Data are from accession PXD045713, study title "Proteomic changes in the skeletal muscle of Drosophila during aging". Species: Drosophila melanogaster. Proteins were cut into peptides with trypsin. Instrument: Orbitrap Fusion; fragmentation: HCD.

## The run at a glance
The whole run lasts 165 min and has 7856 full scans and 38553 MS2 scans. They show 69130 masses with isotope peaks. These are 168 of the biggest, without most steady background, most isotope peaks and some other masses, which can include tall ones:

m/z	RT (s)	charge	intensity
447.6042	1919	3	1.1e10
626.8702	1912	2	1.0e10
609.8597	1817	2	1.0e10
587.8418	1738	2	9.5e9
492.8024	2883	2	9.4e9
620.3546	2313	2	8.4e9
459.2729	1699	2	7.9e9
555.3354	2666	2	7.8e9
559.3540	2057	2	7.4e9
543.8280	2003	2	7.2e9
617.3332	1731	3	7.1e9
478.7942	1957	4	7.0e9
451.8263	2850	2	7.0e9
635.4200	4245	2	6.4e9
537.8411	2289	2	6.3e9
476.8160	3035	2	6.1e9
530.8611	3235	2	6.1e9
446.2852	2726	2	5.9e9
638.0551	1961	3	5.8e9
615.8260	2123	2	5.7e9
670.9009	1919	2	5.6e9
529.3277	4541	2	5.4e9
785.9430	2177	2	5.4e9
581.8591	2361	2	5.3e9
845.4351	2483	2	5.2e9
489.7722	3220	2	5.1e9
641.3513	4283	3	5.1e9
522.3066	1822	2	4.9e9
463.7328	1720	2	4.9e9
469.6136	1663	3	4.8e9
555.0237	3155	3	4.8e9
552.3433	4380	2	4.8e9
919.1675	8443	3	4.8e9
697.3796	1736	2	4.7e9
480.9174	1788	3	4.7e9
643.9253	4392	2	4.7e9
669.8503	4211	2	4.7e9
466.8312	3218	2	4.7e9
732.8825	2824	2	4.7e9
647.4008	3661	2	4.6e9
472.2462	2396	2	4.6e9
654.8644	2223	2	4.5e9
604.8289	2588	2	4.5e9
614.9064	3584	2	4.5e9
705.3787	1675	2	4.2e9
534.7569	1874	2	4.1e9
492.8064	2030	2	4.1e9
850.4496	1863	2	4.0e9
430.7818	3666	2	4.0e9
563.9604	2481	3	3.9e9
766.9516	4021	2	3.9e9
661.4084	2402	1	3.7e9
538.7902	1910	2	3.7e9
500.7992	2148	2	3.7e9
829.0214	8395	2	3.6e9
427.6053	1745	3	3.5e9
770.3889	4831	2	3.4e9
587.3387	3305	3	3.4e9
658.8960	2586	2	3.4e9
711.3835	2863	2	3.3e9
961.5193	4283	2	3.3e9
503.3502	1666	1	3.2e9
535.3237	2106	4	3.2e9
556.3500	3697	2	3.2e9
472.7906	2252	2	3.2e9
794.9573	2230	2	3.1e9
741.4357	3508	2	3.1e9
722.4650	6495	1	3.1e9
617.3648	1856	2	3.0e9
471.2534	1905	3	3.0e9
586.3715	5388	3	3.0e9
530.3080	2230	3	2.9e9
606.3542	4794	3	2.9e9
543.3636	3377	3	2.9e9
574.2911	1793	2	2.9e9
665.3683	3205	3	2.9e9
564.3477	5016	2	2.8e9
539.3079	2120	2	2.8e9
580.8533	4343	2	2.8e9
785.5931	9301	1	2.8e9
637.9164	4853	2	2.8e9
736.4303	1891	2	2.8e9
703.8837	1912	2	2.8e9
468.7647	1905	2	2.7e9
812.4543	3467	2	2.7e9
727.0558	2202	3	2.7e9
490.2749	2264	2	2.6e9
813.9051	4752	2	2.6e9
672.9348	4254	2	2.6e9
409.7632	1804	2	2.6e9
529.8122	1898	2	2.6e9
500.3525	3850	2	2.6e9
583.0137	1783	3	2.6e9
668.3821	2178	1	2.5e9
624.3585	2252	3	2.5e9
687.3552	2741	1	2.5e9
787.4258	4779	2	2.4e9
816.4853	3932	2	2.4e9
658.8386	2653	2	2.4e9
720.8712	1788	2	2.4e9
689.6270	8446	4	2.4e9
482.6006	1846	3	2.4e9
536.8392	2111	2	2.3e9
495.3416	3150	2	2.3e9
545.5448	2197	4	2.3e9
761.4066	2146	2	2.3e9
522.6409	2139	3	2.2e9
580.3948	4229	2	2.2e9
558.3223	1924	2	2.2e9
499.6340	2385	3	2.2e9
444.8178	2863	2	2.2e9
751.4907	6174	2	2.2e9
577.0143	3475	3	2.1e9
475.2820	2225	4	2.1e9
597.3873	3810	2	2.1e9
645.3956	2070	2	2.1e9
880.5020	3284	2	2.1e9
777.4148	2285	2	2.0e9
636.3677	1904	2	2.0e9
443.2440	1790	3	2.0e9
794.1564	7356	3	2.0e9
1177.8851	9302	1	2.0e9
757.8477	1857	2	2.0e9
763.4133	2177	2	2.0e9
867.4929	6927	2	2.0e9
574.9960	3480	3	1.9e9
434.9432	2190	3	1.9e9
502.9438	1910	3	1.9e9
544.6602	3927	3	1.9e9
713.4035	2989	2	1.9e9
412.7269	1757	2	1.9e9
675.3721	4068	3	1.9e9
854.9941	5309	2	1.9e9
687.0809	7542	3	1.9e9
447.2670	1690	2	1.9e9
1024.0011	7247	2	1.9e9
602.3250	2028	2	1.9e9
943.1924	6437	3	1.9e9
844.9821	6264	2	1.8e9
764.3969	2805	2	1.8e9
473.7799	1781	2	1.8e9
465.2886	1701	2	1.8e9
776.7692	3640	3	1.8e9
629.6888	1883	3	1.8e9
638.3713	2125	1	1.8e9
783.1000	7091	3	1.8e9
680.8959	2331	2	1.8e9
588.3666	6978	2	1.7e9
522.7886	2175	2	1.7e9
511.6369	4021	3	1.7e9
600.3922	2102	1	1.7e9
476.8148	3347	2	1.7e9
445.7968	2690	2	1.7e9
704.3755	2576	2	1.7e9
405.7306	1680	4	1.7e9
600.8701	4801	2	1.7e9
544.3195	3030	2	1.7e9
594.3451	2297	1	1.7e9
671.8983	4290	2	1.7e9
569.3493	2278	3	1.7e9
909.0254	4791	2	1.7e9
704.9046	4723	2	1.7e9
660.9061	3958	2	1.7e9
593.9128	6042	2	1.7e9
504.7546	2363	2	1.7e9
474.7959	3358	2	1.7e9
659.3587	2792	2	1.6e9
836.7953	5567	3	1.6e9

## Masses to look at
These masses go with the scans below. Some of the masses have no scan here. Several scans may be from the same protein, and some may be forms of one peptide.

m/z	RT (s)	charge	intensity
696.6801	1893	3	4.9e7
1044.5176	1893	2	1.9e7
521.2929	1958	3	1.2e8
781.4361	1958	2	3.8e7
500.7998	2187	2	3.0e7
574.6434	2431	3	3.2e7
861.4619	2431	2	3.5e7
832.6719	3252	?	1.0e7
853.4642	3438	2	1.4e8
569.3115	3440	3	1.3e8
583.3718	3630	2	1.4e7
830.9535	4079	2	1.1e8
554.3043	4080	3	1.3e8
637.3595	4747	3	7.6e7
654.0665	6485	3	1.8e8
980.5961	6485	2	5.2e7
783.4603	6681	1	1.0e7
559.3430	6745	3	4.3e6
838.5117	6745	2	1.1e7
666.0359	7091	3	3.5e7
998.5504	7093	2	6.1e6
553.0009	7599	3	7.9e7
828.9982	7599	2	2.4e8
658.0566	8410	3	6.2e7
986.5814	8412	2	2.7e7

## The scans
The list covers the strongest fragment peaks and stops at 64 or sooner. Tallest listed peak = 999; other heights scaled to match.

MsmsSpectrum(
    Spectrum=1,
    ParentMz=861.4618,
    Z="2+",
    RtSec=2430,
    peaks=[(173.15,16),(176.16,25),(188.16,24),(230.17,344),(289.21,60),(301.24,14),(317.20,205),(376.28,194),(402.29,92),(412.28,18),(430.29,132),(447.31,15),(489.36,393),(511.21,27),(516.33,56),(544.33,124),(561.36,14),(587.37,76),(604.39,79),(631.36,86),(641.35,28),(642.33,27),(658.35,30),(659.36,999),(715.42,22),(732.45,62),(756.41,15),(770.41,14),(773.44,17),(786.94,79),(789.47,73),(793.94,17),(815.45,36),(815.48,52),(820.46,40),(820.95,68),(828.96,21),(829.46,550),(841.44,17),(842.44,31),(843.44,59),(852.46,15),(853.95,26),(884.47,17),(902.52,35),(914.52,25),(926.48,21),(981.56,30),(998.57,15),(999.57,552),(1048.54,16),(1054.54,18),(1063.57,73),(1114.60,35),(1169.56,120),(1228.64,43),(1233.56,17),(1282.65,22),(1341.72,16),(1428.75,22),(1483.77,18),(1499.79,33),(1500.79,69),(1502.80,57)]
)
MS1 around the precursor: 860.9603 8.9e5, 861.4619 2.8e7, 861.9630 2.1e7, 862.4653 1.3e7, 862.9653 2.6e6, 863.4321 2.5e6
Fragment ions:
376.28	y(1)
489.36	y(2)
604.39	y(3)
732.45	y(4)
1063.57	y(7)
317.20	b(1)
430.29	b(2)
544.33	b(3)
659.36	b(4)
756.41	b(5)
843.44	b(6)
1233.56	b(9)
715.42	y(4)-NH3
815.48	y(5)-CH4SO
902.52	y(6)-CH4SO
999.57	y(7)-CH4SO
1114.60	y(8)-CH4SO
1228.64	y(9)-CH4SO
1341.72	y(10)-CH4SO
412.28	b(2)-H2O
641.35	b(4)-H2O
642.33	b(4)-NH3
926.48	b(7)-CH4SO
1054.54	b(8)-CH4SO
1169.56	b(9)-CH4SO
1282.65	b(10)-CH4SO
289.21	a(1)
402.29	a(2)
516.33	a(3)
631.36	a(4)
815.45	a(6)
829.46	prec-CH4SO 2+
852.46	prec-H2O 2+
230.17	cleaved tag
Sequences that fit:
- [TMT6plex]-SINDPSM[Oxidation]QDLK[TMT6plex] (prob. 99%)

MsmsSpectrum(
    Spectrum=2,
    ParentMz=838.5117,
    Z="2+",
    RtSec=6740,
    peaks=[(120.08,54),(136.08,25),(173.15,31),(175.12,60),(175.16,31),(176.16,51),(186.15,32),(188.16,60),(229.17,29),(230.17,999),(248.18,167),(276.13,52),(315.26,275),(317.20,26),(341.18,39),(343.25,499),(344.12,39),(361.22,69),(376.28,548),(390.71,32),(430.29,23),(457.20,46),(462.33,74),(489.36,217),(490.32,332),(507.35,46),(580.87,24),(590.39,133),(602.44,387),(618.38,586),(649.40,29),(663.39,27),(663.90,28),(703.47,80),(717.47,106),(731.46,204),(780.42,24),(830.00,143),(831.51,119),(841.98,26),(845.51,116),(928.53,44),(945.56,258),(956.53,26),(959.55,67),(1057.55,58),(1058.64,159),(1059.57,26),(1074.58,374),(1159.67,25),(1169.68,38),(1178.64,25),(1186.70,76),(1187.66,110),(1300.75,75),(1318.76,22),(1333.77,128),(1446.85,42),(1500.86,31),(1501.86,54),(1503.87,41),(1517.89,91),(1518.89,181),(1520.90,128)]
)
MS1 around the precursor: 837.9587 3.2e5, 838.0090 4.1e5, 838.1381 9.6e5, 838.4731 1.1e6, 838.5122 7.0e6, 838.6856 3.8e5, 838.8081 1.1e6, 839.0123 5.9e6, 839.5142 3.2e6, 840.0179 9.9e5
Fragment ions:
376.28	y(1)
489.36	y(2)
602.44	y(3)
717.47	y(4)
831.51	y(5)
945.56	y(6)
1058.64	y(7)
1186.70	y(8)
1333.77	y(9)
343.25	b(1)
490.32	b(2)
618.38	b(3)
731.46	b(4)
845.51	b(5)
959.55	b(6)
1074.58	b(7)
1187.66	b(8)
1300.75	b(9)
928.53	y(6)-NH3
1169.68	y(8)-NH3
1057.55	b(7)-NH3
315.26	a(1)
462.33	a(2)
590.39	a(3)
703.47	a(4)
1159.67	a(8)
830.00	prec-NH3 2+
276.13	internal FQ
344.12	internal NND
457.20	internal INND
120.08	immonium F
230.17	cleaved tag
Sequences that fit:
- [TMT6plex]-LFQINNDLLK[TMT6plex] (prob. 99%)

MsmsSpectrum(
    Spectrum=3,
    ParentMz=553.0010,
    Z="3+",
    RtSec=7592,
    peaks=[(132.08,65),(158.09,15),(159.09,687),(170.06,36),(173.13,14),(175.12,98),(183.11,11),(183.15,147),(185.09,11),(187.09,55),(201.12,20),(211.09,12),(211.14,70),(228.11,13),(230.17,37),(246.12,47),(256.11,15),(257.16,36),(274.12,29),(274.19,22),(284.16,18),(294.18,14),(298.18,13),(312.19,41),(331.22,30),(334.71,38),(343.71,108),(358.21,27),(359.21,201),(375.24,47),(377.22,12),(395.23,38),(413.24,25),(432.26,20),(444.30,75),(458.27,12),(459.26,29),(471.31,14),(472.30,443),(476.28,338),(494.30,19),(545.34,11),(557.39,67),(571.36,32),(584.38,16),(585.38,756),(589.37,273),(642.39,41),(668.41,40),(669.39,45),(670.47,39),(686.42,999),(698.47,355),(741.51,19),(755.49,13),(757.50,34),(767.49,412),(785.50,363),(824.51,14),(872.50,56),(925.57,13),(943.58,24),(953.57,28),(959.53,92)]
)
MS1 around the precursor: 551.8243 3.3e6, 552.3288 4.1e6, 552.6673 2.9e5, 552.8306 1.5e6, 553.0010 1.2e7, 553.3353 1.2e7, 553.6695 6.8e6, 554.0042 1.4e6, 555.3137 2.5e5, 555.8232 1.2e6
Fragment ions:
175.12	y(1)
274.19	y(2)
375.24	y(3)
476.28	y(4)
589.37	y(5)
686.42	y(6)
343.71	y(6) 2+
872.50	y(7)
959.53	y(8)
359.21	b(1)
472.30	b(2)
585.38	b(3)
698.47	b(4)
785.50	b(5)
158.09	y(1)-NH3
257.16	y(2)-NH3
358.21	y(3)-NH3
458.27	y(4)-H2O
459.26	y(4)-NH3
571.36	y(5)-H2O
668.41	y(6)-H2O
669.39	y(6)-NH3
334.71	y(6)-H2O 2+
767.49	b(5)-H2O
953.57	b(6)-H2O
331.22	a(1)
444.30	a(2)
557.39	a(3)
670.47	a(4)
757.50	a(5)
173.13	internal IS-CO
183.11	internal IS-H2O
183.15	internal PL-CO
201.12	internal IS
211.14	internal PL
246.12	internal SW-CO
256.11	internal SW-H2O
274.12	internal SW
294.18	internal PLT-H2O
312.19	internal PLT
413.24	internal PLTT
159.09	immonium W
230.17	cleaved tag
Sequences that fit:
- [TMT6plex]-EILISWPLTTVR (prob. 99%)

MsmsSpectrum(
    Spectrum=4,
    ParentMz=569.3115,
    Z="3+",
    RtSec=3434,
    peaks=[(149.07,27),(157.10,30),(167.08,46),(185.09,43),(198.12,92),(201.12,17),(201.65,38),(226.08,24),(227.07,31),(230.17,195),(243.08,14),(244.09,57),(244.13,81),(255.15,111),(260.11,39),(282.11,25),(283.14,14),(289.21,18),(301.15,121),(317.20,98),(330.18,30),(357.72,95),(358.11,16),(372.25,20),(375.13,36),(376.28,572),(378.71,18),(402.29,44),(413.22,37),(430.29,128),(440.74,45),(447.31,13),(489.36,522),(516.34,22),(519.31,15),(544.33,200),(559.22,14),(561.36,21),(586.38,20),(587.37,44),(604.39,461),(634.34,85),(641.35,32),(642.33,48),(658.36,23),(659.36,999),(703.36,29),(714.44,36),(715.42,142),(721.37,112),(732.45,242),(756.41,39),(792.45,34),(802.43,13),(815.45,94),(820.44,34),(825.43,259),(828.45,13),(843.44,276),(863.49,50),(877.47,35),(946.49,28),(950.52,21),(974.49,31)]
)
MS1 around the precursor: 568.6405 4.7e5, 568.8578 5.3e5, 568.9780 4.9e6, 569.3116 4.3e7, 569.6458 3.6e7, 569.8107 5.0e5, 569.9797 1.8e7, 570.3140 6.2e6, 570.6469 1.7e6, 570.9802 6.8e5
Compared with scan 1, the neutral mass is about 16.00 Da lighter. Shared peaks include scan 1's b(3), b(4), b(5), b(6), y(1), y(2), y(3) and y(4).
Fragment ions:
376.28	y(1)
489.36	y(2)
604.39	y(3)
732.45	y(4)
863.49	y(5)
950.52	y(6)
317.20	b(1)
430.29	b(2)
544.33	b(3)
659.36	b(4)
756.41	b(5)
843.44	b(6)
974.49	b(7)
586.38	y(3)-H2O
714.44	y(4)-H2O
715.42	y(4)-NH3
357.72	y(4)-H2O 2+
641.35	b(4)-H2O
642.33	b(4)-NH3
825.43	b(6)-H2O
289.21	a(1)
402.29	a(2)
516.34	a(3)
815.45	a(6)
946.49	a(7)
157.10	internal PS-CO
167.08	internal PS-H2O
185.09	internal PS
244.09	internal QD
260.11	internal MQ
375.13	internal MQD
559.22	internal PSMQD
230.17	cleaved tag
Sequences that fit:
- [TMT6plex]-SINDPSMQDLK[TMT6plex] (prob. 99%)

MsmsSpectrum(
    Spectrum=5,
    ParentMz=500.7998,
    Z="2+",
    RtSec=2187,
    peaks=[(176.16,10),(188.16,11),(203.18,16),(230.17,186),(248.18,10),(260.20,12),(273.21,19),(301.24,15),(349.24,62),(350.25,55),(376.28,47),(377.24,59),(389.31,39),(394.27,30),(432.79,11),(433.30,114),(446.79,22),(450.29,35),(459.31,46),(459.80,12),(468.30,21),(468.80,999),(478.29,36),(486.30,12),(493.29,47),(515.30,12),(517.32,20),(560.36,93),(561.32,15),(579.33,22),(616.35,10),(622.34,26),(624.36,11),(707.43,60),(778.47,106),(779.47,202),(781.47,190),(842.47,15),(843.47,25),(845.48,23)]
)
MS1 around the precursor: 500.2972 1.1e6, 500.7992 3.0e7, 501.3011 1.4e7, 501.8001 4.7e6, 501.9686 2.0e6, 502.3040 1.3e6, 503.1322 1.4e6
Fragment ions:
486.30	y(4)
515.30	b(3)
616.35	b(4)
468.30	y(4)-H2O
301.24	a(1)
230.17	cleaved tag
Sequences that fit:
- [TMT6plex]-VADTIPR (prob. 75%)
- [TMT6plex]-VADTLPR (prob. 10%)
Mass alone cannot separate the I and L versions.

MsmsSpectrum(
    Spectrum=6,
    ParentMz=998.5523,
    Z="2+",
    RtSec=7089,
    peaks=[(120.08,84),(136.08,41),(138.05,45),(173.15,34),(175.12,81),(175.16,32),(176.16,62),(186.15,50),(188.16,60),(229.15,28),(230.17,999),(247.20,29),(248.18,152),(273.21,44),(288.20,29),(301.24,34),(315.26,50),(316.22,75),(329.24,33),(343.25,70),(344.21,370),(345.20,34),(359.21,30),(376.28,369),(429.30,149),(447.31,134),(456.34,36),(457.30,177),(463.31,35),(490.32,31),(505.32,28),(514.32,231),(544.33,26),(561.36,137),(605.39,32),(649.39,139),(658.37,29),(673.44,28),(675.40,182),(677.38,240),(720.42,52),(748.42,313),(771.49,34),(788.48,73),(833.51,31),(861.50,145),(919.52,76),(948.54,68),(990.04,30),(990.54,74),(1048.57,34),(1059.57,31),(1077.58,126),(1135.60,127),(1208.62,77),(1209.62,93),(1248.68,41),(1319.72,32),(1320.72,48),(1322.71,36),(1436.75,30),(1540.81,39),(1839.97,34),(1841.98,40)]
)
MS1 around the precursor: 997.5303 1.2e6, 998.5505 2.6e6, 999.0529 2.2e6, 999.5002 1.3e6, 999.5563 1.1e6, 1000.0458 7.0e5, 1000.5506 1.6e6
Fragment ions:
376.28	y(1)
447.31	y(2)
561.36	y(3)
675.40	y(4)
788.48	y(5)
919.52	y(6)
1048.57	y(7)
1135.60	y(8)
1248.68	y(9)
1319.72	y(10)
344.21	b(1)
457.30	b(2)
514.32	b(3)
677.38	b(4)
748.42	b(5)
861.50	b(6)
948.54	b(7)
1077.58	b(8)
1208.62	b(9)
544.33	y(3)-NH3
658.37	y(4)-NH3
1059.57	b(8)-H2O
316.22	a(1)
429.30	a(2)
649.39	a(4)
720.42	a(5)
833.51	a(6)
990.04	prec-NH3 2+
136.08	immonium Y
230.17	cleaved tag
1209.62	b(9) M+1
1320.72	y(10) M+1
Sequences that fit:
- [TMT6plex]-NLGYAISEMINNAK[TMT6plex] (prob. 99%)

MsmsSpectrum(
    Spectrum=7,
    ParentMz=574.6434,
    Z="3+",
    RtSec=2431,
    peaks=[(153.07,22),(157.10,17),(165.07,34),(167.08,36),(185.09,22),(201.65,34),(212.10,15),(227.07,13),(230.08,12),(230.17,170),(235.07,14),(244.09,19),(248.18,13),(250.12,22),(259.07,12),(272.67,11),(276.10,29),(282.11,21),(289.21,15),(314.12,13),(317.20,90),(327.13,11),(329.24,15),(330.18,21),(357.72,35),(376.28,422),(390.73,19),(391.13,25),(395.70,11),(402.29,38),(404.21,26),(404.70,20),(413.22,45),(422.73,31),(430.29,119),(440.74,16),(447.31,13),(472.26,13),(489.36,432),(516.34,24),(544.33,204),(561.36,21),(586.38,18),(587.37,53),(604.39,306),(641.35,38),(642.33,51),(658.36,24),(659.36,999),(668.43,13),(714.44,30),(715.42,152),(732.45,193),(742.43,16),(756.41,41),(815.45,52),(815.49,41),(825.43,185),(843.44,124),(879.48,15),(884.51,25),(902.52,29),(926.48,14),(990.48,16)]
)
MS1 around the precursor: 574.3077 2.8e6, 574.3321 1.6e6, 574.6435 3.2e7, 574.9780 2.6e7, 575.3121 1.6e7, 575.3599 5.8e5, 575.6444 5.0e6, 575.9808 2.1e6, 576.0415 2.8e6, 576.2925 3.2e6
Same neutral mass as scan 1, at another charge and at about the same time. Recurring here: scan 1's b(3), b(4), b(5), b(6), y(1), y(2), y(3) and y(4).
Fragment ions:
376.28	y(1)
489.36	y(2)
604.39	y(3)
732.45	y(4)
879.48	y(5)
317.20	b(1)
430.29	b(2)
544.33	b(3)
659.36	b(4)
756.41	b(5)
843.44	b(6)
990.48	b(7)
586.38	y(3)-H2O
714.44	y(4)-H2O
715.42	y(4)-NH3
357.72	y(4)-H2O 2+
815.49	y(5)-CH4SO
902.52	y(6)-CH4SO
641.35	b(4)-H2O
642.33	b(4)-NH3
825.43	b(6)-H2O
926.48	b(7)-CH4SO
289.21	a(1)
402.29	a(2)
516.34	a(3)
815.45	a(6)
157.10	internal PS-CO
167.08	internal PS-H2O
185.09	internal PS
230.08	internal ND
235.07	internal SM[Oxidation]
244.09	internal QD
276.10	internal M[Oxidation]Q
327.13	internal NDP
391.13	internal M[Oxidation]QD
230.17	cleaved tag
Sequences that fit:
- [TMT6plex]-SINDPSM[Oxidation]QDLK[TMT6plex] (prob. 99%)

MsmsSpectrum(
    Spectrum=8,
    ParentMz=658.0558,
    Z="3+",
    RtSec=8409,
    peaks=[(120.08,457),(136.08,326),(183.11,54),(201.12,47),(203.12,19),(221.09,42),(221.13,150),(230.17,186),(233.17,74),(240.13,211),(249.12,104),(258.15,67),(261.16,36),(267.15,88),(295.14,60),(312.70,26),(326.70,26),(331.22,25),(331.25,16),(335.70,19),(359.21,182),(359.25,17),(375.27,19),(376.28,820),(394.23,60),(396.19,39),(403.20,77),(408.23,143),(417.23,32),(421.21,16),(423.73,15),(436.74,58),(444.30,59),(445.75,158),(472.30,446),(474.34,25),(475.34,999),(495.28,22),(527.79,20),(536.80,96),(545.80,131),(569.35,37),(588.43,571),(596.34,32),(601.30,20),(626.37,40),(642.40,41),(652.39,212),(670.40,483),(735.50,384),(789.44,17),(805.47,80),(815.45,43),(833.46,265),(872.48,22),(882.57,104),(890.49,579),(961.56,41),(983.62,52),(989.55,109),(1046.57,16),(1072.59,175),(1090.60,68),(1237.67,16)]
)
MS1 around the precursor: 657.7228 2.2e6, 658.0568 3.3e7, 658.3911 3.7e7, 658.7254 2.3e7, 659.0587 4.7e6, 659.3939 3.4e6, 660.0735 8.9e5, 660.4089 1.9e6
Fragment ions:
376.28	y(1)
475.34	y(2)
588.43	y(3)
735.50	y(4)
882.57	y(5)
983.62	y(6)
359.21	b(1)
472.30	b(2)
569.35	b(3)
670.40	b(4)
833.46	b(5)
890.49	b(6)
989.55	b(7)
1090.60	b(8)
1237.67	b(9)
359.25	y(1)-NH3
815.45	b(5)-H2O
872.48	b(6)-H2O
1072.59	b(8)-H2O
331.22	a(1)
444.30	a(2)
642.40	a(4)
805.47	a(5)
961.56	a(7)
652.39	prec-NH3 3+
183.11	internal VT-H2O
201.12	internal VT
221.09	internal YG
221.13	internal TF-CO
233.17	internal FL-CO
240.13	internal GVT-H2O
249.12	internal TF
258.15	internal GVT
261.16	internal FL
267.15	internal FF-CO
295.14	internal FF
396.19	internal TFF
408.23	internal FFL
421.21	internal TYGV
120.08	immonium F
136.08	immonium Y
230.17	cleaved tag
Sequences that fit:
- [TMT6plex]-ELPTYGVTFFLVK[TMT6plex] (prob. 99%)

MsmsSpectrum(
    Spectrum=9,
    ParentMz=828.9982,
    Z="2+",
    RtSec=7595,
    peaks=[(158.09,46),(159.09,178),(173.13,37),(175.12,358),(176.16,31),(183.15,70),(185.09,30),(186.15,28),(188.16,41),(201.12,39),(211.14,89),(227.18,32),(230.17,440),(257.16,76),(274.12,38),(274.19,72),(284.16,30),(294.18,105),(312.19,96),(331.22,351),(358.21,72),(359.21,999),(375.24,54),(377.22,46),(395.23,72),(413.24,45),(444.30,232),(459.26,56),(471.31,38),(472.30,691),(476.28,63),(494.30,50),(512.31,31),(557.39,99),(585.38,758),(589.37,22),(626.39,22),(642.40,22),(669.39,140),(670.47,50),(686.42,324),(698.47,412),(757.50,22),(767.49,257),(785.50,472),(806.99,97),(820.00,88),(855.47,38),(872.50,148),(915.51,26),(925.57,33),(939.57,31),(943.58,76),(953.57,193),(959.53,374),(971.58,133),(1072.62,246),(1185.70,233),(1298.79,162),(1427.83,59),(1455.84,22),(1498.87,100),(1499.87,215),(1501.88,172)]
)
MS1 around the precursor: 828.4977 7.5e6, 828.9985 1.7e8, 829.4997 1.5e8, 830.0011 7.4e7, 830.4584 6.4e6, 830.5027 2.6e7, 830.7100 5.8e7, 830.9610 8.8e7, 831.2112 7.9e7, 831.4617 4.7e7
Same neutral mass as scan 3, in a different charge state and at about the same time. Shared peaks include scan 3's y(1), y(2), y(3), y(4), y(5), y(6), y(7) and y(8).
Fragment ions:
175.12	y(1)
274.19	y(2)
375.24	y(3)
476.28	y(4)
589.37	y(5)
686.42	y(6)
872.50	y(7)
959.53	y(8)
1072.62	y(9)
1185.70	y(10)
1298.79	y(11)
359.21	b(1)
472.30	b(2)
585.38	b(3)
698.47	b(4)
785.50	b(5)
971.58	b(6)
158.09	y(1)-NH3
257.16	y(2)-NH3
358.21	y(3)-NH3
459.26	y(4)-NH3
669.39	y(6)-NH3
855.47	y(7)-NH3
767.49	b(5)-H2O
953.57	b(6)-H2O
331.22	a(1)
444.30	a(2)
557.39	a(3)
670.47	a(4)
757.50	a(5)
943.58	a(6)
820.00	prec-H2O 2+
173.13	internal IS-CO
183.15	internal PL-CO
201.12	internal IS
211.14	internal PL
227.18	internal IL
274.12	internal SW
294.18	internal PLT-H2O
312.19	internal PLT
413.24	internal PLTT
512.31	internal PLTTV
159.09	immonium W
230.17	cleaved tag
Sequences that fit:
- [TMT6plex]-EILISWPLTTVR (prob. 99%)

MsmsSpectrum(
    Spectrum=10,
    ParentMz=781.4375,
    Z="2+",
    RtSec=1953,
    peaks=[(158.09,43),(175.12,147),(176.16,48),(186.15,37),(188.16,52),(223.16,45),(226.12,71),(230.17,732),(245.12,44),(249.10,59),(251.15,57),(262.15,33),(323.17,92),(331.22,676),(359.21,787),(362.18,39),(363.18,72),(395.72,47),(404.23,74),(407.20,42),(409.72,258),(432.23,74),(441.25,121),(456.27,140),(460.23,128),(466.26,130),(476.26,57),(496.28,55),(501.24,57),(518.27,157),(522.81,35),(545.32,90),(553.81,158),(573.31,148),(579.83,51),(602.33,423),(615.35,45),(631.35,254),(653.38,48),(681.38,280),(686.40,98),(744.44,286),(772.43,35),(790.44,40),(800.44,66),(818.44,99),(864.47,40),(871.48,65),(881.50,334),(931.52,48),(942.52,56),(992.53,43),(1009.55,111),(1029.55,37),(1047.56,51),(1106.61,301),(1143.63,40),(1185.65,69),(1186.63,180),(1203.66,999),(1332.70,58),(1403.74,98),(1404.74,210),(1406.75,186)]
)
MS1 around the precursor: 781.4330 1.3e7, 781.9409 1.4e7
Fragment ions:
175.12	y(1)
262.15	y(2)
404.23	y(4)
518.27	y(5)
631.35	y(6)
744.44	y(7)
881.50	y(8)
441.25	y(8) 2+
1009.55	y(9)
1106.61	y(10)
553.81	y(10) 2+
1203.66	y(11)
602.33	y(11) 2+
359.21	b(1)
456.27	b(2)
681.38	b(4)
818.44	b(5)
931.52	b(6)
466.26	b(6) 2+
522.81	b(7) 2+
579.83	b(8) 2+
615.35	b(9) 2+
158.09	y(1)-NH3
245.12	y(2)-NH3
501.24	y(5)-NH3
864.47	y(8)-NH3
992.53	y(9)-NH3
496.28	y(9)-H2O 2+
1185.65	y(11)-H2O
1186.63	y(11)-NH3
331.22	a(1)
653.38	a(4)
790.44	a(5)
772.43	prec-H2O 2+
223.16	internal HL-CO
226.12	internal PQ
251.15	internal HL
323.17	internal PPQ
363.18	internal PQH
460.23	internal PPQH
476.26	internal PQHL
573.31	internal PPQHL
686.40	internal PPQHLI
230.17	cleaved tag
Sequences that fit:
- [TMT6plex]-EPPQHLINAASR (prob. 99%)

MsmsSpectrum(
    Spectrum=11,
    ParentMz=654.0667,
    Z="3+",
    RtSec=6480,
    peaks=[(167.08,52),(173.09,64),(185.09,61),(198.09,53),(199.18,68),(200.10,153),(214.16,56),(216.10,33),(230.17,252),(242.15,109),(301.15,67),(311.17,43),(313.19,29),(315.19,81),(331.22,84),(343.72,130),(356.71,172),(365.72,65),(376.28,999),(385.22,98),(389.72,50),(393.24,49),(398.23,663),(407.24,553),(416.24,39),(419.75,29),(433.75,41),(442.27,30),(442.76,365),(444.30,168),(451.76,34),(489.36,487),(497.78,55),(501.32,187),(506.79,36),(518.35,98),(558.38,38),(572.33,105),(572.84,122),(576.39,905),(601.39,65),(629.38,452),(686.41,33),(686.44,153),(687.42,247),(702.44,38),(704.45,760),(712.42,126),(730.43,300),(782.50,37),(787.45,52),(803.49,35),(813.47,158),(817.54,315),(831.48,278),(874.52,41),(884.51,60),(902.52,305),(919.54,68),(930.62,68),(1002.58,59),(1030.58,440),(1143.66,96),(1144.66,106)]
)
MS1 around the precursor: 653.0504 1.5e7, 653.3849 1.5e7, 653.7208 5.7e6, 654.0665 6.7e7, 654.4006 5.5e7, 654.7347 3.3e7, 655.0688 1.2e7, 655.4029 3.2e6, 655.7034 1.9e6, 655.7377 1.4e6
Fragment ions:
376.28	y(1)
489.36	y(2)
576.39	y(3)
704.45	y(4)
817.54	y(5)
930.62	y(6)
331.22	b(1)
444.30	b(2)
501.32	b(3)
629.38	b(4)
730.43	b(5)
831.48	b(6)
902.52	b(7)
1030.58	b(8)
1143.66	b(9)
558.38	y(3)-H2O
686.44	y(4)-H2O
687.42	y(4)-NH3
343.72	y(4)-H2O 2+
712.42	b(5)-H2O
813.47	b(6)-H2O
884.51	b(7)-H2O
601.39	a(4)
702.44	a(5)
803.49	a(6)
874.52	a(7)
1002.58	a(8)
173.09	internal TA
198.09	internal QS-H2O
200.10	internal AQ
214.16	internal QL-CO
216.10	internal QS
242.15	internal QL
301.15	internal TAQ
313.19	internal AQL
442.27	internal LIQS
230.17	cleaved tag
1144.66	b(9) M+1
Sequences that fit:
- [TMT6plex]-TLGQTTAQLIQSIK[TMT6plex] (prob. 99%)

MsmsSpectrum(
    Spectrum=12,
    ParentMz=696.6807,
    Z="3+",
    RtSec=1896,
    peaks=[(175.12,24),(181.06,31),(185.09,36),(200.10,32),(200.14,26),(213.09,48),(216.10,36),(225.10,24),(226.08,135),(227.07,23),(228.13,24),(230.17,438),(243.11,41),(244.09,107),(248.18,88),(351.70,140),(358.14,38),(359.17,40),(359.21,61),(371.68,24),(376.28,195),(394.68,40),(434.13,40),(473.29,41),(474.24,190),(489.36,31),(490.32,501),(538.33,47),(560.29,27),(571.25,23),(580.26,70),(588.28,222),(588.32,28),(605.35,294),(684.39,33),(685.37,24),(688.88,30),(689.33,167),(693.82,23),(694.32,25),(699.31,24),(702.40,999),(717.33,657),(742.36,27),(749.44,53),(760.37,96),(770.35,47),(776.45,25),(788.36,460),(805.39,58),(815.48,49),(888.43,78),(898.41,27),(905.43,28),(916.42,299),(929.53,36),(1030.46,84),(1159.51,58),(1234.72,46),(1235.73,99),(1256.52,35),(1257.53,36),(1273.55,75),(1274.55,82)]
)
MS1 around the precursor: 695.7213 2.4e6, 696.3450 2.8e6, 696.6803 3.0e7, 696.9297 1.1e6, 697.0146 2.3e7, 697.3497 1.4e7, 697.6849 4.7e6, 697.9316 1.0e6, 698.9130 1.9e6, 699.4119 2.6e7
Fragment ions:
376.28	y(1)
490.32	y(2)
605.35	y(3)
702.40	y(4)
351.70	y(4) 2+
815.48	y(5)
929.53	y(6)
359.21	b(1)
474.24	b(2)
588.28	b(3)
717.33	b(4)
788.36	b(5)
916.42	b(6)
1030.46	b(7)
1159.51	b(8)
1273.55	b(9)
473.29	y(2)-NH3
588.32	y(3)-NH3
684.39	y(4)-H2O
685.37	y(4)-NH3
571.25	b(3)-NH3
699.31	b(4)-H2O
770.35	b(5)-H2O
898.41	b(6)-H2O
1256.52	b(9)-NH3
560.29	a(3)
689.33	a(4)
760.37	a(5)
888.43	a(6)
185.09	internal PD-CO
200.10	internal AQ
200.14	internal NL-CO
213.09	internal PD
216.10	internal NE-CO
226.08	internal NE-H2O
228.13	internal NL
243.11	internal QN
244.09	internal NE
358.14	internal NEN
230.17	cleaved tag
1257.53	b(9)-NH3 M+1
1274.55	b(9) M+1
Sequences that fit:
- [TMT6plex]-EDNEAQNENLPDNK[TMT6plex] (prob. 99%)

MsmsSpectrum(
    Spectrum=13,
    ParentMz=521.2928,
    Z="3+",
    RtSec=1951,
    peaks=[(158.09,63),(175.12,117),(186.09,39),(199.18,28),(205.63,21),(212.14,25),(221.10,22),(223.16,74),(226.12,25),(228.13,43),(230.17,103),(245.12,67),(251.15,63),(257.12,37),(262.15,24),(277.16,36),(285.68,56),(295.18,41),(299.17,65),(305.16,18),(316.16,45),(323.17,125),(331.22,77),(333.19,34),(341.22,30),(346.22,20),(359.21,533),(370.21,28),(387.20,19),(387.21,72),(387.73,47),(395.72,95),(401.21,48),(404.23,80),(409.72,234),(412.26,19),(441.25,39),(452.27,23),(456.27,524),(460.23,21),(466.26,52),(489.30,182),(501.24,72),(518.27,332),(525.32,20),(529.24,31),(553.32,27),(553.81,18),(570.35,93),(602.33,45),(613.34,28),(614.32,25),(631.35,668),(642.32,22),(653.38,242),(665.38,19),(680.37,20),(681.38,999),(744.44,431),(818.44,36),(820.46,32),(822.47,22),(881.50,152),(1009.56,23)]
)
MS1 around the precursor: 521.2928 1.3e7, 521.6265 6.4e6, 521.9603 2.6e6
Same neutral mass as scan 10, at another charge and at about the same time. The peaks in common include that scan's y(5), y(6), y(7), y(8), y(8) 2+, y(9), y(10) 2+ and y(11) 2+.
Fragment ions:
175.12	y(1)
262.15	y(2)
333.19	y(3)
404.23	y(4)
518.27	y(5)
631.35	y(6)
744.44	y(7)
881.50	y(8)
441.25	y(8) 2+
1009.56	y(9)
553.81	y(10) 2+
602.33	y(11) 2+
359.21	b(1)
456.27	b(2)
553.32	b(3)
681.38	b(4)
818.44	b(5)
409.72	b(5) 2+
466.26	b(6) 2+
158.09	y(1)-NH3
245.12	y(2)-NH3
316.16	y(3)-NH3
387.20	y(4)-NH3
501.24	y(5)-NH3
613.34	y(6)-H2O
614.32	y(6)-NH3
401.21	b(5)-NH3 2+
331.22	a(1)
525.32	a(3)
653.38	a(4)
186.09	internal NA
223.16	internal HL-CO
226.12	internal PQ
228.13	internal IN
251.15	internal HL
257.12	internal NAA
299.17	internal INA
323.17	internal PPQ
341.22	internal LIN
370.21	internal INAA
412.26	internal LINA
460.23	internal PPQH
230.17	cleaved tag
Sequences that fit:
- [TMT6plex]-EPPQHLINAASR (prob. 99%)

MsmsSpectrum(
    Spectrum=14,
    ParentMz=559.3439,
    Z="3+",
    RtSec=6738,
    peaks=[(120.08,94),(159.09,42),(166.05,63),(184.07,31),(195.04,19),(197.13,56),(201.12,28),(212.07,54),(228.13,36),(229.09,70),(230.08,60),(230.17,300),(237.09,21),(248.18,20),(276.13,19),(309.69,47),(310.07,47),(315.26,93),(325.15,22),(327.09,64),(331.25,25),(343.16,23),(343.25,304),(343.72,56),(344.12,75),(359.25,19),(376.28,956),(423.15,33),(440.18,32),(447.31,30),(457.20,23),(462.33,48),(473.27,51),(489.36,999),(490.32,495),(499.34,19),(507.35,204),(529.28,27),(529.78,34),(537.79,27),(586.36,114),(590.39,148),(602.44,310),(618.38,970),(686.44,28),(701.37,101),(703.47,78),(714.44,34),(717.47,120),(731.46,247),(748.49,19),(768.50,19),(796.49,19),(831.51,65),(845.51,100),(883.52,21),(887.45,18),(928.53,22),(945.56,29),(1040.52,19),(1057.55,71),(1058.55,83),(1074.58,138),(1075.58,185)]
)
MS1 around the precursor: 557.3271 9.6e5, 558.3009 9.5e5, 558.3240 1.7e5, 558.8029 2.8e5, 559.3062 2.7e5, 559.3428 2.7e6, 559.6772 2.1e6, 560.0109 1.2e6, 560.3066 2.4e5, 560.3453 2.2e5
The same neutral mass as scan 2, at another charge and at about the same time. Shared peaks include scan 2's b(5), b(7), y(1), y(2), y(3), y(4), y(5) and y(6).
Fragment ions:
376.28	y(1)
489.36	y(2)
602.44	y(3)
717.47	y(4)
831.51	y(5)
945.56	y(6)
343.25	b(1)
490.32	b(2)
618.38	b(3)
731.46	b(4)
845.51	b(5)
1074.58	b(7)
359.25	y(1)-NH3
928.53	y(6)-NH3
714.44	b(4)-NH3
1057.55	b(7)-NH3
315.26	a(1)
462.33	a(2)
590.39	a(3)
703.47	a(4)
228.13	internal IN
229.09	internal NN
230.08	internal ND
276.13	internal FQ
343.16	internal NDL
344.12	internal NND
457.20	internal INND
120.08	immonium F
230.17	cleaved tag
1058.55	b(7)-NH3 M+1
1075.58	b(7) M+1
Sequences that fit:
- [TMT6plex]-LFQINNDLLK[TMT6plex] (prob. 99%)

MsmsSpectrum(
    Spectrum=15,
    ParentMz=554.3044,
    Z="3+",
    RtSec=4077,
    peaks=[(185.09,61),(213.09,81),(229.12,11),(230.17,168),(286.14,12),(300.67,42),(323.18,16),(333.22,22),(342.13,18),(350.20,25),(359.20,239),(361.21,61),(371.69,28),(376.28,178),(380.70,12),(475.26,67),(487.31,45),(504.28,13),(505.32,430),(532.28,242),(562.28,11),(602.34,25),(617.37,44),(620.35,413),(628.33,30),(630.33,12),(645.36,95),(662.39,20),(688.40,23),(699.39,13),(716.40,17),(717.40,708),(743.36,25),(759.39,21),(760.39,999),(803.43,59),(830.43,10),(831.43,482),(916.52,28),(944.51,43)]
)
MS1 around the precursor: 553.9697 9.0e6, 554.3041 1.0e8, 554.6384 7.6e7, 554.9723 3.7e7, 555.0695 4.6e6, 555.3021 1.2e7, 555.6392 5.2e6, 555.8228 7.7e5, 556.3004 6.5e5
Fragment ions:
376.28	y(1)
505.32	y(2)
620.35	y(3)
717.40	y(4)
359.20	y(4) 2+
361.21	b(1)
475.26	b(2)
532.28	b(3)
645.36	b(4)
760.39	b(5)
831.43	b(6)
944.51	b(7)
487.31	y(2)-H2O
602.34	y(3)-H2O
699.39	y(4)-H2O
350.20	y(4)-H2O 2+
628.33	b(4)-NH3
743.36	b(5)-NH3
333.22	a(1)
504.28	a(3)
617.37	a(4)
803.43	a(6)
916.52	a(7)
185.09	internal PD-CO
213.09	internal PD
229.12	internal LD
286.14	internal GLD
342.13	internal PDE
230.17	cleaved tag
Sequences that fit:
- [TMT6plex]-MNGLDAIPDEK[TMT6plex] (prob. 99%)

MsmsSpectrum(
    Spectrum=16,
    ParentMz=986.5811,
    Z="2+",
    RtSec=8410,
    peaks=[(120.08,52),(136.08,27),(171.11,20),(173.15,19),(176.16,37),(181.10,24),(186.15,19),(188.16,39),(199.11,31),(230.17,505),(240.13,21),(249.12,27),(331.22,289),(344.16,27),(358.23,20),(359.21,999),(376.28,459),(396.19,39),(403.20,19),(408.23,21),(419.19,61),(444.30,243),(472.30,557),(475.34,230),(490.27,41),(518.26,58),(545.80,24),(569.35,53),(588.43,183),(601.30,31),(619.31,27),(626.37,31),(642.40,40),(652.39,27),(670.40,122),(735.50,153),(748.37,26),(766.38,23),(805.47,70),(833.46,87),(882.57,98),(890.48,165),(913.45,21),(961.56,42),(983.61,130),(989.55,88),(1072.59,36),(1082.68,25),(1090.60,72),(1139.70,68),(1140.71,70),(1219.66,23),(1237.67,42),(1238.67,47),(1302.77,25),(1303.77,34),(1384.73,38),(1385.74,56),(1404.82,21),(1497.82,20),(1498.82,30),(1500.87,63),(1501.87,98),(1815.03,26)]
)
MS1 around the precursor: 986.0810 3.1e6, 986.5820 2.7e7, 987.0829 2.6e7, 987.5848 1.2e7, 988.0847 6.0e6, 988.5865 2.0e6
Same neutral mass as scan 8, in a different charge state and at about the same time. Shared peaks include scan 8's b(8), b(9), y(1), y(2), y(3), y(4), y(5) and y(6).
Fragment ions:
376.28	y(1)
475.34	y(2)
588.43	y(3)
735.50	y(4)
882.57	y(5)
983.61	y(6)
1082.68	y(7)
1139.70	y(8)
1302.77	y(9)
1500.87	y(11)
359.21	b(1)
472.30	b(2)
569.35	b(3)
670.40	b(4)
833.46	b(5)
890.48	b(6)
989.55	b(7)
1090.60	b(8)
1237.67	b(9)
1384.73	b(10)
1497.82	b(11)
652.39	b(4)-H2O
1072.59	b(8)-H2O
1219.66	b(9)-H2O
331.22	a(1)
444.30	a(2)
642.40	a(4)
805.47	a(5)
961.56	a(7)
171.11	internal PT-CO
181.10	internal PT-H2O
199.11	internal PT
249.12	internal TF
396.19	internal TFF
408.23	internal FFL
419.19	internal PTYG
518.26	internal PTYGV
619.31	internal PTYGVT
120.08	immonium F
136.08	immonium Y
230.17	cleaved tag
1140.71	y(8) M+1
1238.67	b(9) M+1
1303.77	y(9) M+1
1385.74	b(10) M+1
1498.82	b(11) M+1
1501.87	y(11) M+1
Sequences that fit:
- [TMT6plex]-ELPTYGVTFFLVK[TMT6plex] (prob. 99%)

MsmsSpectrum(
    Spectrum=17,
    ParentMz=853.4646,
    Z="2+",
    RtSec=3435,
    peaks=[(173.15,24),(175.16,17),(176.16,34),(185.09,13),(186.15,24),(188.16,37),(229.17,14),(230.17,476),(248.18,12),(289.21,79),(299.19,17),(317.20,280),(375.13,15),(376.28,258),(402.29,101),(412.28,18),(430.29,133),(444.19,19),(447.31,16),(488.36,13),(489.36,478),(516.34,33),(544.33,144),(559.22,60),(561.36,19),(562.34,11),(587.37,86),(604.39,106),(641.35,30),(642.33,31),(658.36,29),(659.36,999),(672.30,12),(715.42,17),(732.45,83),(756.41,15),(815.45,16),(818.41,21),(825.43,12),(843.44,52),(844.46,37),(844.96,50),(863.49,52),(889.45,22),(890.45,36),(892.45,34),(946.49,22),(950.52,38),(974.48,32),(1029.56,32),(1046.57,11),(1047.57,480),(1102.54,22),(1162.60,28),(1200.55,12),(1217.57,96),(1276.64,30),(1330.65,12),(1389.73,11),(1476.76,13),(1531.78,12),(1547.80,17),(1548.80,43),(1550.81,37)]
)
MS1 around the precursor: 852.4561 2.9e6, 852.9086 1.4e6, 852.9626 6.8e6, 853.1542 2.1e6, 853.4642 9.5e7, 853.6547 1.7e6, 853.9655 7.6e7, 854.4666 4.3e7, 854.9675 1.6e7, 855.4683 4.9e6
Same neutral mass as scan 4, in a different charge state and at about the same time. Shared peaks include that scan's b(6), b(7), y(1), y(2), y(3), y(4), y(5) and y(6).
Fragment ions:
376.28	y(1)
489.36	y(2)
604.39	y(3)
732.45	y(4)
863.49	y(5)
950.52	y(6)
1047.57	y(7)
1162.60	y(8)
1276.64	y(9)
1389.73	y(10)
317.20	b(1)
430.29	b(2)
544.33	b(3)
659.36	b(4)
756.41	b(5)
843.44	b(6)
974.48	b(7)
1102.54	b(8)
1217.57	b(9)
1330.65	b(10)
715.42	y(4)-NH3
1029.56	y(7)-H2O
412.28	b(2)-H2O
641.35	b(4)-H2O
642.33	b(4)-NH3
825.43	b(6)-H2O
1200.55	b(9)-NH3
289.21	a(1)
402.29	a(2)
516.34	a(3)
815.45	a(6)
946.49	a(7)
844.46	prec-H2O 2+
844.96	prec-NH3 2+
185.09	internal PS
375.13	internal MQD
444.19	internal PSMQ
559.22	internal PSMQD
672.30	internal PSMQDL
230.17	cleaved tag
Sequences that fit:
- [TMT6plex]-SINDPSMQDLK[TMT6plex] (prob. 99%)

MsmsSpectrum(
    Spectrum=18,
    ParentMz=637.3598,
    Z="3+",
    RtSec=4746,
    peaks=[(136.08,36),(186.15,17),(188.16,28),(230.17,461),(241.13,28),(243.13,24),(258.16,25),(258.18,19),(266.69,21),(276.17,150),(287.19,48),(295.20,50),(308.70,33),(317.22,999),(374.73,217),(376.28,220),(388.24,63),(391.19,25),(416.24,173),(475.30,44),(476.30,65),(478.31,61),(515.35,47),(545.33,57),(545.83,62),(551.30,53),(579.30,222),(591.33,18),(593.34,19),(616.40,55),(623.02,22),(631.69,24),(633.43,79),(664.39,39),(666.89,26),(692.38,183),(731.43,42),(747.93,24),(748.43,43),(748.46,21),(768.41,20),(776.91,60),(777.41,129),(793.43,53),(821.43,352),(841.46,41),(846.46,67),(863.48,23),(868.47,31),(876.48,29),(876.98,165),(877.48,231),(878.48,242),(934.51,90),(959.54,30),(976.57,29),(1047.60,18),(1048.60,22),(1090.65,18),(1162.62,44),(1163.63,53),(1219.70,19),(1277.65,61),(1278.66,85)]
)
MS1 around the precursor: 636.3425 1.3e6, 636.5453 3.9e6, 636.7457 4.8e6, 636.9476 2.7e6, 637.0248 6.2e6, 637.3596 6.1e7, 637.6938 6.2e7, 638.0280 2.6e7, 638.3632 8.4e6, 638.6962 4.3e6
Fragment ions:
376.28	y(1)
266.69	y(2) 2+
633.43	y(3)
317.22	y(3) 2+
748.46	y(4)
374.73	y(4) 2+
863.48	y(5)
976.57	y(6)
545.33	y(7) 2+
747.93	y(10) 2+
287.19	b(1)
416.24	b(2)
579.30	b(3)
692.38	b(4)
821.43	b(5)
934.51	b(6)
1047.60	b(7)
1162.62	b(8)
1277.65	b(9)
515.35	y(2)-NH3
258.18	y(2)-NH3 2+
616.40	y(3)-NH3
308.70	y(3)-NH3 2+
731.43	y(4)-NH3
846.46	y(5)-NH3
959.54	y(6)-NH3
388.24	a(2)
551.30	a(3)
664.39	a(4)
793.43	a(5)
243.13	internal LE
258.16	internal TR
136.08	immonium Y
230.17	cleaved tag
545.83	y(7) 2+ M+1
748.43	y(10) 2+ M+1
1048.60	b(7) M+1
1163.63	b(8) M+1
1278.66	b(9) M+1
Sequences that fit:
- [TMT6plex]-GEYLEILDDTRK[TMT6plex] (prob. 99%)

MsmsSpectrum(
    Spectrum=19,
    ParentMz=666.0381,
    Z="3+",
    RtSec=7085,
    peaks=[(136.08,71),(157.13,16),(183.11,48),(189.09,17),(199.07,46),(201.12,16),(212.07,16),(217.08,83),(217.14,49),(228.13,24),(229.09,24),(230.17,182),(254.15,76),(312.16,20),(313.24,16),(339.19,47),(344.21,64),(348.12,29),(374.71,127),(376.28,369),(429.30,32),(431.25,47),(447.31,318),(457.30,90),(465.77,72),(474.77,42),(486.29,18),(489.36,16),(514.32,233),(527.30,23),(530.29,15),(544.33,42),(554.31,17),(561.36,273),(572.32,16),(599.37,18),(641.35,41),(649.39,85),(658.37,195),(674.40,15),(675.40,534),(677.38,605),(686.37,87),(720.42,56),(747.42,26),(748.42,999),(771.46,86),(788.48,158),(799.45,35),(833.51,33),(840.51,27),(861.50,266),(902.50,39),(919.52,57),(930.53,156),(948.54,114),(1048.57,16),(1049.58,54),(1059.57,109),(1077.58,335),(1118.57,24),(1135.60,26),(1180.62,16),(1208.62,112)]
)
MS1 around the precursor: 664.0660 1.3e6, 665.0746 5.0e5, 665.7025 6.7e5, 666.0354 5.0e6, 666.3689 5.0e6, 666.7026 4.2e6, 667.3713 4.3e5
The same neutral mass as scan 6, at another charge and at about the same time. The peaks in common include scan 6's y(1), y(2), y(3), y(4), y(5), y(6), y(7) and y(8).
Fragment ions:
376.28	y(1)
447.31	y(2)
561.36	y(3)
675.40	y(4)
788.48	y(5)
919.52	y(6)
1048.57	y(7)
1135.60	y(8)
344.21	b(1)
457.30	b(2)
514.32	b(3)
677.38	b(4)
748.42	b(5)
861.50	b(6)
948.54	b(7)
1077.58	b(8)
1208.62	b(9)
544.33	y(3)-NH3
658.37	y(4)-NH3
771.46	y(5)-NH3
902.50	y(6)-NH3
1118.57	y(8)-NH3
930.53	b(7)-H2O
1059.57	b(8)-H2O
429.30	a(2)
649.39	a(4)
720.42	a(5)
833.51	a(6)
1049.58	a(8)
1180.62	a(9)
183.11	internal IS-H2O
189.09	internal SE-CO
199.07	internal SE-H2O
201.12	internal IS
217.08	internal SE
228.13	internal IN
229.09	internal NN
348.12	internal SEM
136.08	immonium Y
230.17	cleaved tag
Sequences that fit:
- [TMT6plex]-NLGYAISEMINNAK[TMT6plex] (prob. 99%)

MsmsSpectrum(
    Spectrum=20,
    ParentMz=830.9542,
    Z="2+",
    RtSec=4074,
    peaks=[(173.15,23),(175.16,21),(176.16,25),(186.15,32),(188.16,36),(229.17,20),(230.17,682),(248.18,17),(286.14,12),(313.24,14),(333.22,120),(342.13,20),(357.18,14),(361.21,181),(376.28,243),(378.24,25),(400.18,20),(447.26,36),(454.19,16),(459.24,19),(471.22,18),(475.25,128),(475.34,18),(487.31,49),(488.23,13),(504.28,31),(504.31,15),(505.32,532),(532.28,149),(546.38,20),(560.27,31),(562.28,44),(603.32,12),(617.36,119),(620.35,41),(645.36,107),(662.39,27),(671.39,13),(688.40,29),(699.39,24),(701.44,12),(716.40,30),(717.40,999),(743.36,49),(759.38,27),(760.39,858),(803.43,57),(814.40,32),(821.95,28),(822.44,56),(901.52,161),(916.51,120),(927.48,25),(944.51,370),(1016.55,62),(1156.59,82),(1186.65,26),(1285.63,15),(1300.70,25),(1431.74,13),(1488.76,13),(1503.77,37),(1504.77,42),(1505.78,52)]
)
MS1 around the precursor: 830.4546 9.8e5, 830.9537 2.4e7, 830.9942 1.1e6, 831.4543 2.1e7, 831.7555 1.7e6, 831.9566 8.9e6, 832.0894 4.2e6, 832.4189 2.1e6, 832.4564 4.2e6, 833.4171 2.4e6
Same neutral mass as scan 15, in a different charge state and at about the same time. Recurring here: scan 15's b(3), b(4), b(5), b(7), y(1), y(2), y(3) and y(4).
Fragment ions:
376.28	y(1)
505.32	y(2)
620.35	y(3)
717.40	y(4)
901.52	y(6)
1016.55	y(7)
1186.65	y(9)
1300.70	y(10)
361.21	b(1)
475.25	b(2)
532.28	b(3)
645.36	b(4)
760.39	b(5)
944.51	b(7)
1156.59	b(9)
1285.63	b(10)
487.31	y(2)-H2O
603.32	y(3)-NH3
699.39	y(4)-H2O
743.36	b(5)-NH3
814.40	b(6)-NH3
927.48	b(7)-NH3
333.22	a(1)
447.26	a(2)
504.28	a(3)
617.36	a(4)
916.51	a(7)
821.95	prec-H2O 2+
822.44	prec-NH3 2+
286.14	internal GLD
342.13	internal PDE
357.18	internal GLDA
400.18	internal NGLD
230.17	cleaved tag
Sequences that fit:
- [TMT6plex]-MNGLDAIPDEK[TMT6plex] (prob. 99%)

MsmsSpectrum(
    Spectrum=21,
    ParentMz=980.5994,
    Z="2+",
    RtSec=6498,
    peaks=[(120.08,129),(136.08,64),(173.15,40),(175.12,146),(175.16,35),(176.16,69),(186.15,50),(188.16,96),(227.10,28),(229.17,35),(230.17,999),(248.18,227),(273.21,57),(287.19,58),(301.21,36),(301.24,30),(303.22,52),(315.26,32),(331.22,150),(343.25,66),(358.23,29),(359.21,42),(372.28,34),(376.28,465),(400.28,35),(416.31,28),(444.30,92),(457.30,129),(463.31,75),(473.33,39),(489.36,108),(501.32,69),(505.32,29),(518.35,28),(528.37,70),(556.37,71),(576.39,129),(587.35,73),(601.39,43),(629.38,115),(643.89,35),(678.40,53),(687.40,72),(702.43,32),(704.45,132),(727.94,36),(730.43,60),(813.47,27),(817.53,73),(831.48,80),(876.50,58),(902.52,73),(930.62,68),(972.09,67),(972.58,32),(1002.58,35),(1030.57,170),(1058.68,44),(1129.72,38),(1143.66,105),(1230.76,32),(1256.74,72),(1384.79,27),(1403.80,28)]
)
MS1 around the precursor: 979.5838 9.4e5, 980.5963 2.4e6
Same neutral mass as scan 11, in a different charge state and at about the same time. Recurring here: scan 11's b(8), b(9), y(1), y(2), y(3), y(4), y(5) and y(6).
Fragment ions:
376.28	y(1)
489.36	y(2)
576.39	y(3)
704.45	y(4)
817.53	y(5)
930.62	y(6)
1058.68	y(7)
1129.72	y(8)
1230.76	y(9)
331.22	b(1)
444.30	b(2)
501.32	b(3)
629.38	b(4)
730.43	b(5)
831.48	b(6)
902.52	b(7)
1030.57	b(8)
1143.66	b(9)
1256.74	b(10)
1384.79	b(11)
813.47	b(6)-H2O
303.22	a(1)
416.31	a(2)
473.33	a(3)
601.39	a(4)
702.43	a(5)
1002.58	a(8)
972.09	prec-NH3 2+
230.17	cleaved tag
Sequences that fit:
- [TMT6plex]-TLGQTTAQLIQSIK[TMT6plex] (prob. 99%)

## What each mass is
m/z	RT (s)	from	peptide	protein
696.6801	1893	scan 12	[TMT6plex]-EDNEAQNENLPDNK[TMT6plex]	rhea
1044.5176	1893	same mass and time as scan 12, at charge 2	[TMT6plex]-EDNEAQNENLPDNK[TMT6plex]	rhea
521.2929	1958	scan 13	[TMT6plex]-EPPQHLINAASR	rhea
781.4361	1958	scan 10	[TMT6plex]-EPPQHLINAASR	rhea
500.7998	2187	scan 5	[TMT6plex]-VADTIPR (I or L uncertain)	rhea
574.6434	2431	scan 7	[TMT6plex]-SINDPSM[Oxidation]QDLK[TMT6plex]	rhea
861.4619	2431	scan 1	[TMT6plex]-SINDPSM[Oxidation]QDLK[TMT6plex]	rhea
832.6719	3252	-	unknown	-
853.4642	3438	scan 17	[TMT6plex]-SINDPSMQDLK[TMT6plex]	rhea
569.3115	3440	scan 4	[TMT6plex]-SINDPSMQDLK[TMT6plex]	rhea
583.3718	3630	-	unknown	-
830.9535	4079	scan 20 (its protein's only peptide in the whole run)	[TMT6plex]-MNGLDAIPDEK[TMT6plex]	NADH dehydrogenase [ubiquinone] 1 alpha subcomplex subunit 1 (Q8SXW2) (rests on one peptide)
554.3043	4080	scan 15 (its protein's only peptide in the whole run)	[TMT6plex]-MNGLDAIPDEK[TMT6plex]	NADH dehydrogenase [ubiquinone] 1 alpha subcomplex subunit 1 (Q8SXW2) (rests on one peptide)
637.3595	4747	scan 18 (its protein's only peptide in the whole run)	[TMT6plex]-GEYLEILDDTRK[TMT6plex]	aru (rests on one peptide)
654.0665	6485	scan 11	[TMT6plex]-TLGQTTAQLIQSIK[TMT6plex]	rhea
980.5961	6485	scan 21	[TMT6plex]-TLGQTTAQLIQSIK[TMT6plex]	rhea
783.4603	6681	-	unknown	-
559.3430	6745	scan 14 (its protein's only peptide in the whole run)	[TMT6plex]-LFQINNDLLK[TMT6plex]	Mvk (rests on one peptide)
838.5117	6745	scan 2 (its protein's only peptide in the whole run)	[TMT6plex]-LFQINNDLLK[TMT6plex]	Mvk (rests on one peptide)
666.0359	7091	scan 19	[TMT6plex]-NLGYAISEMINNAK[TMT6plex]	rhea
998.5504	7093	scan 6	[TMT6plex]-NLGYAISEMINNAK[TMT6plex]	rhea
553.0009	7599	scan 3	[TMT6plex]-EILISWPLTTVR	rhea
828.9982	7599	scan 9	[TMT6plex]-EILISWPLTTVR	rhea
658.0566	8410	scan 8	[TMT6plex]-ELPTYGVTFFLVK[TMT6plex]	rhea
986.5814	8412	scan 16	[TMT6plex]-ELPTYGVTFFLVK[TMT6plex]	rhea

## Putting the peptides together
- Scans 1, 3, 4, 5, 6, 7, 8, 9, 10, 11, 12, 13, 16, 17, 19 and 21: 8 peptides of Rhea, isoform B (rhea, Q9VSL8). These scans cover residues 134-147, 313-325, 355-366, 648-659, 846-859, 977-983, 1412-1425 and 2114-2124 of its 2836 residues.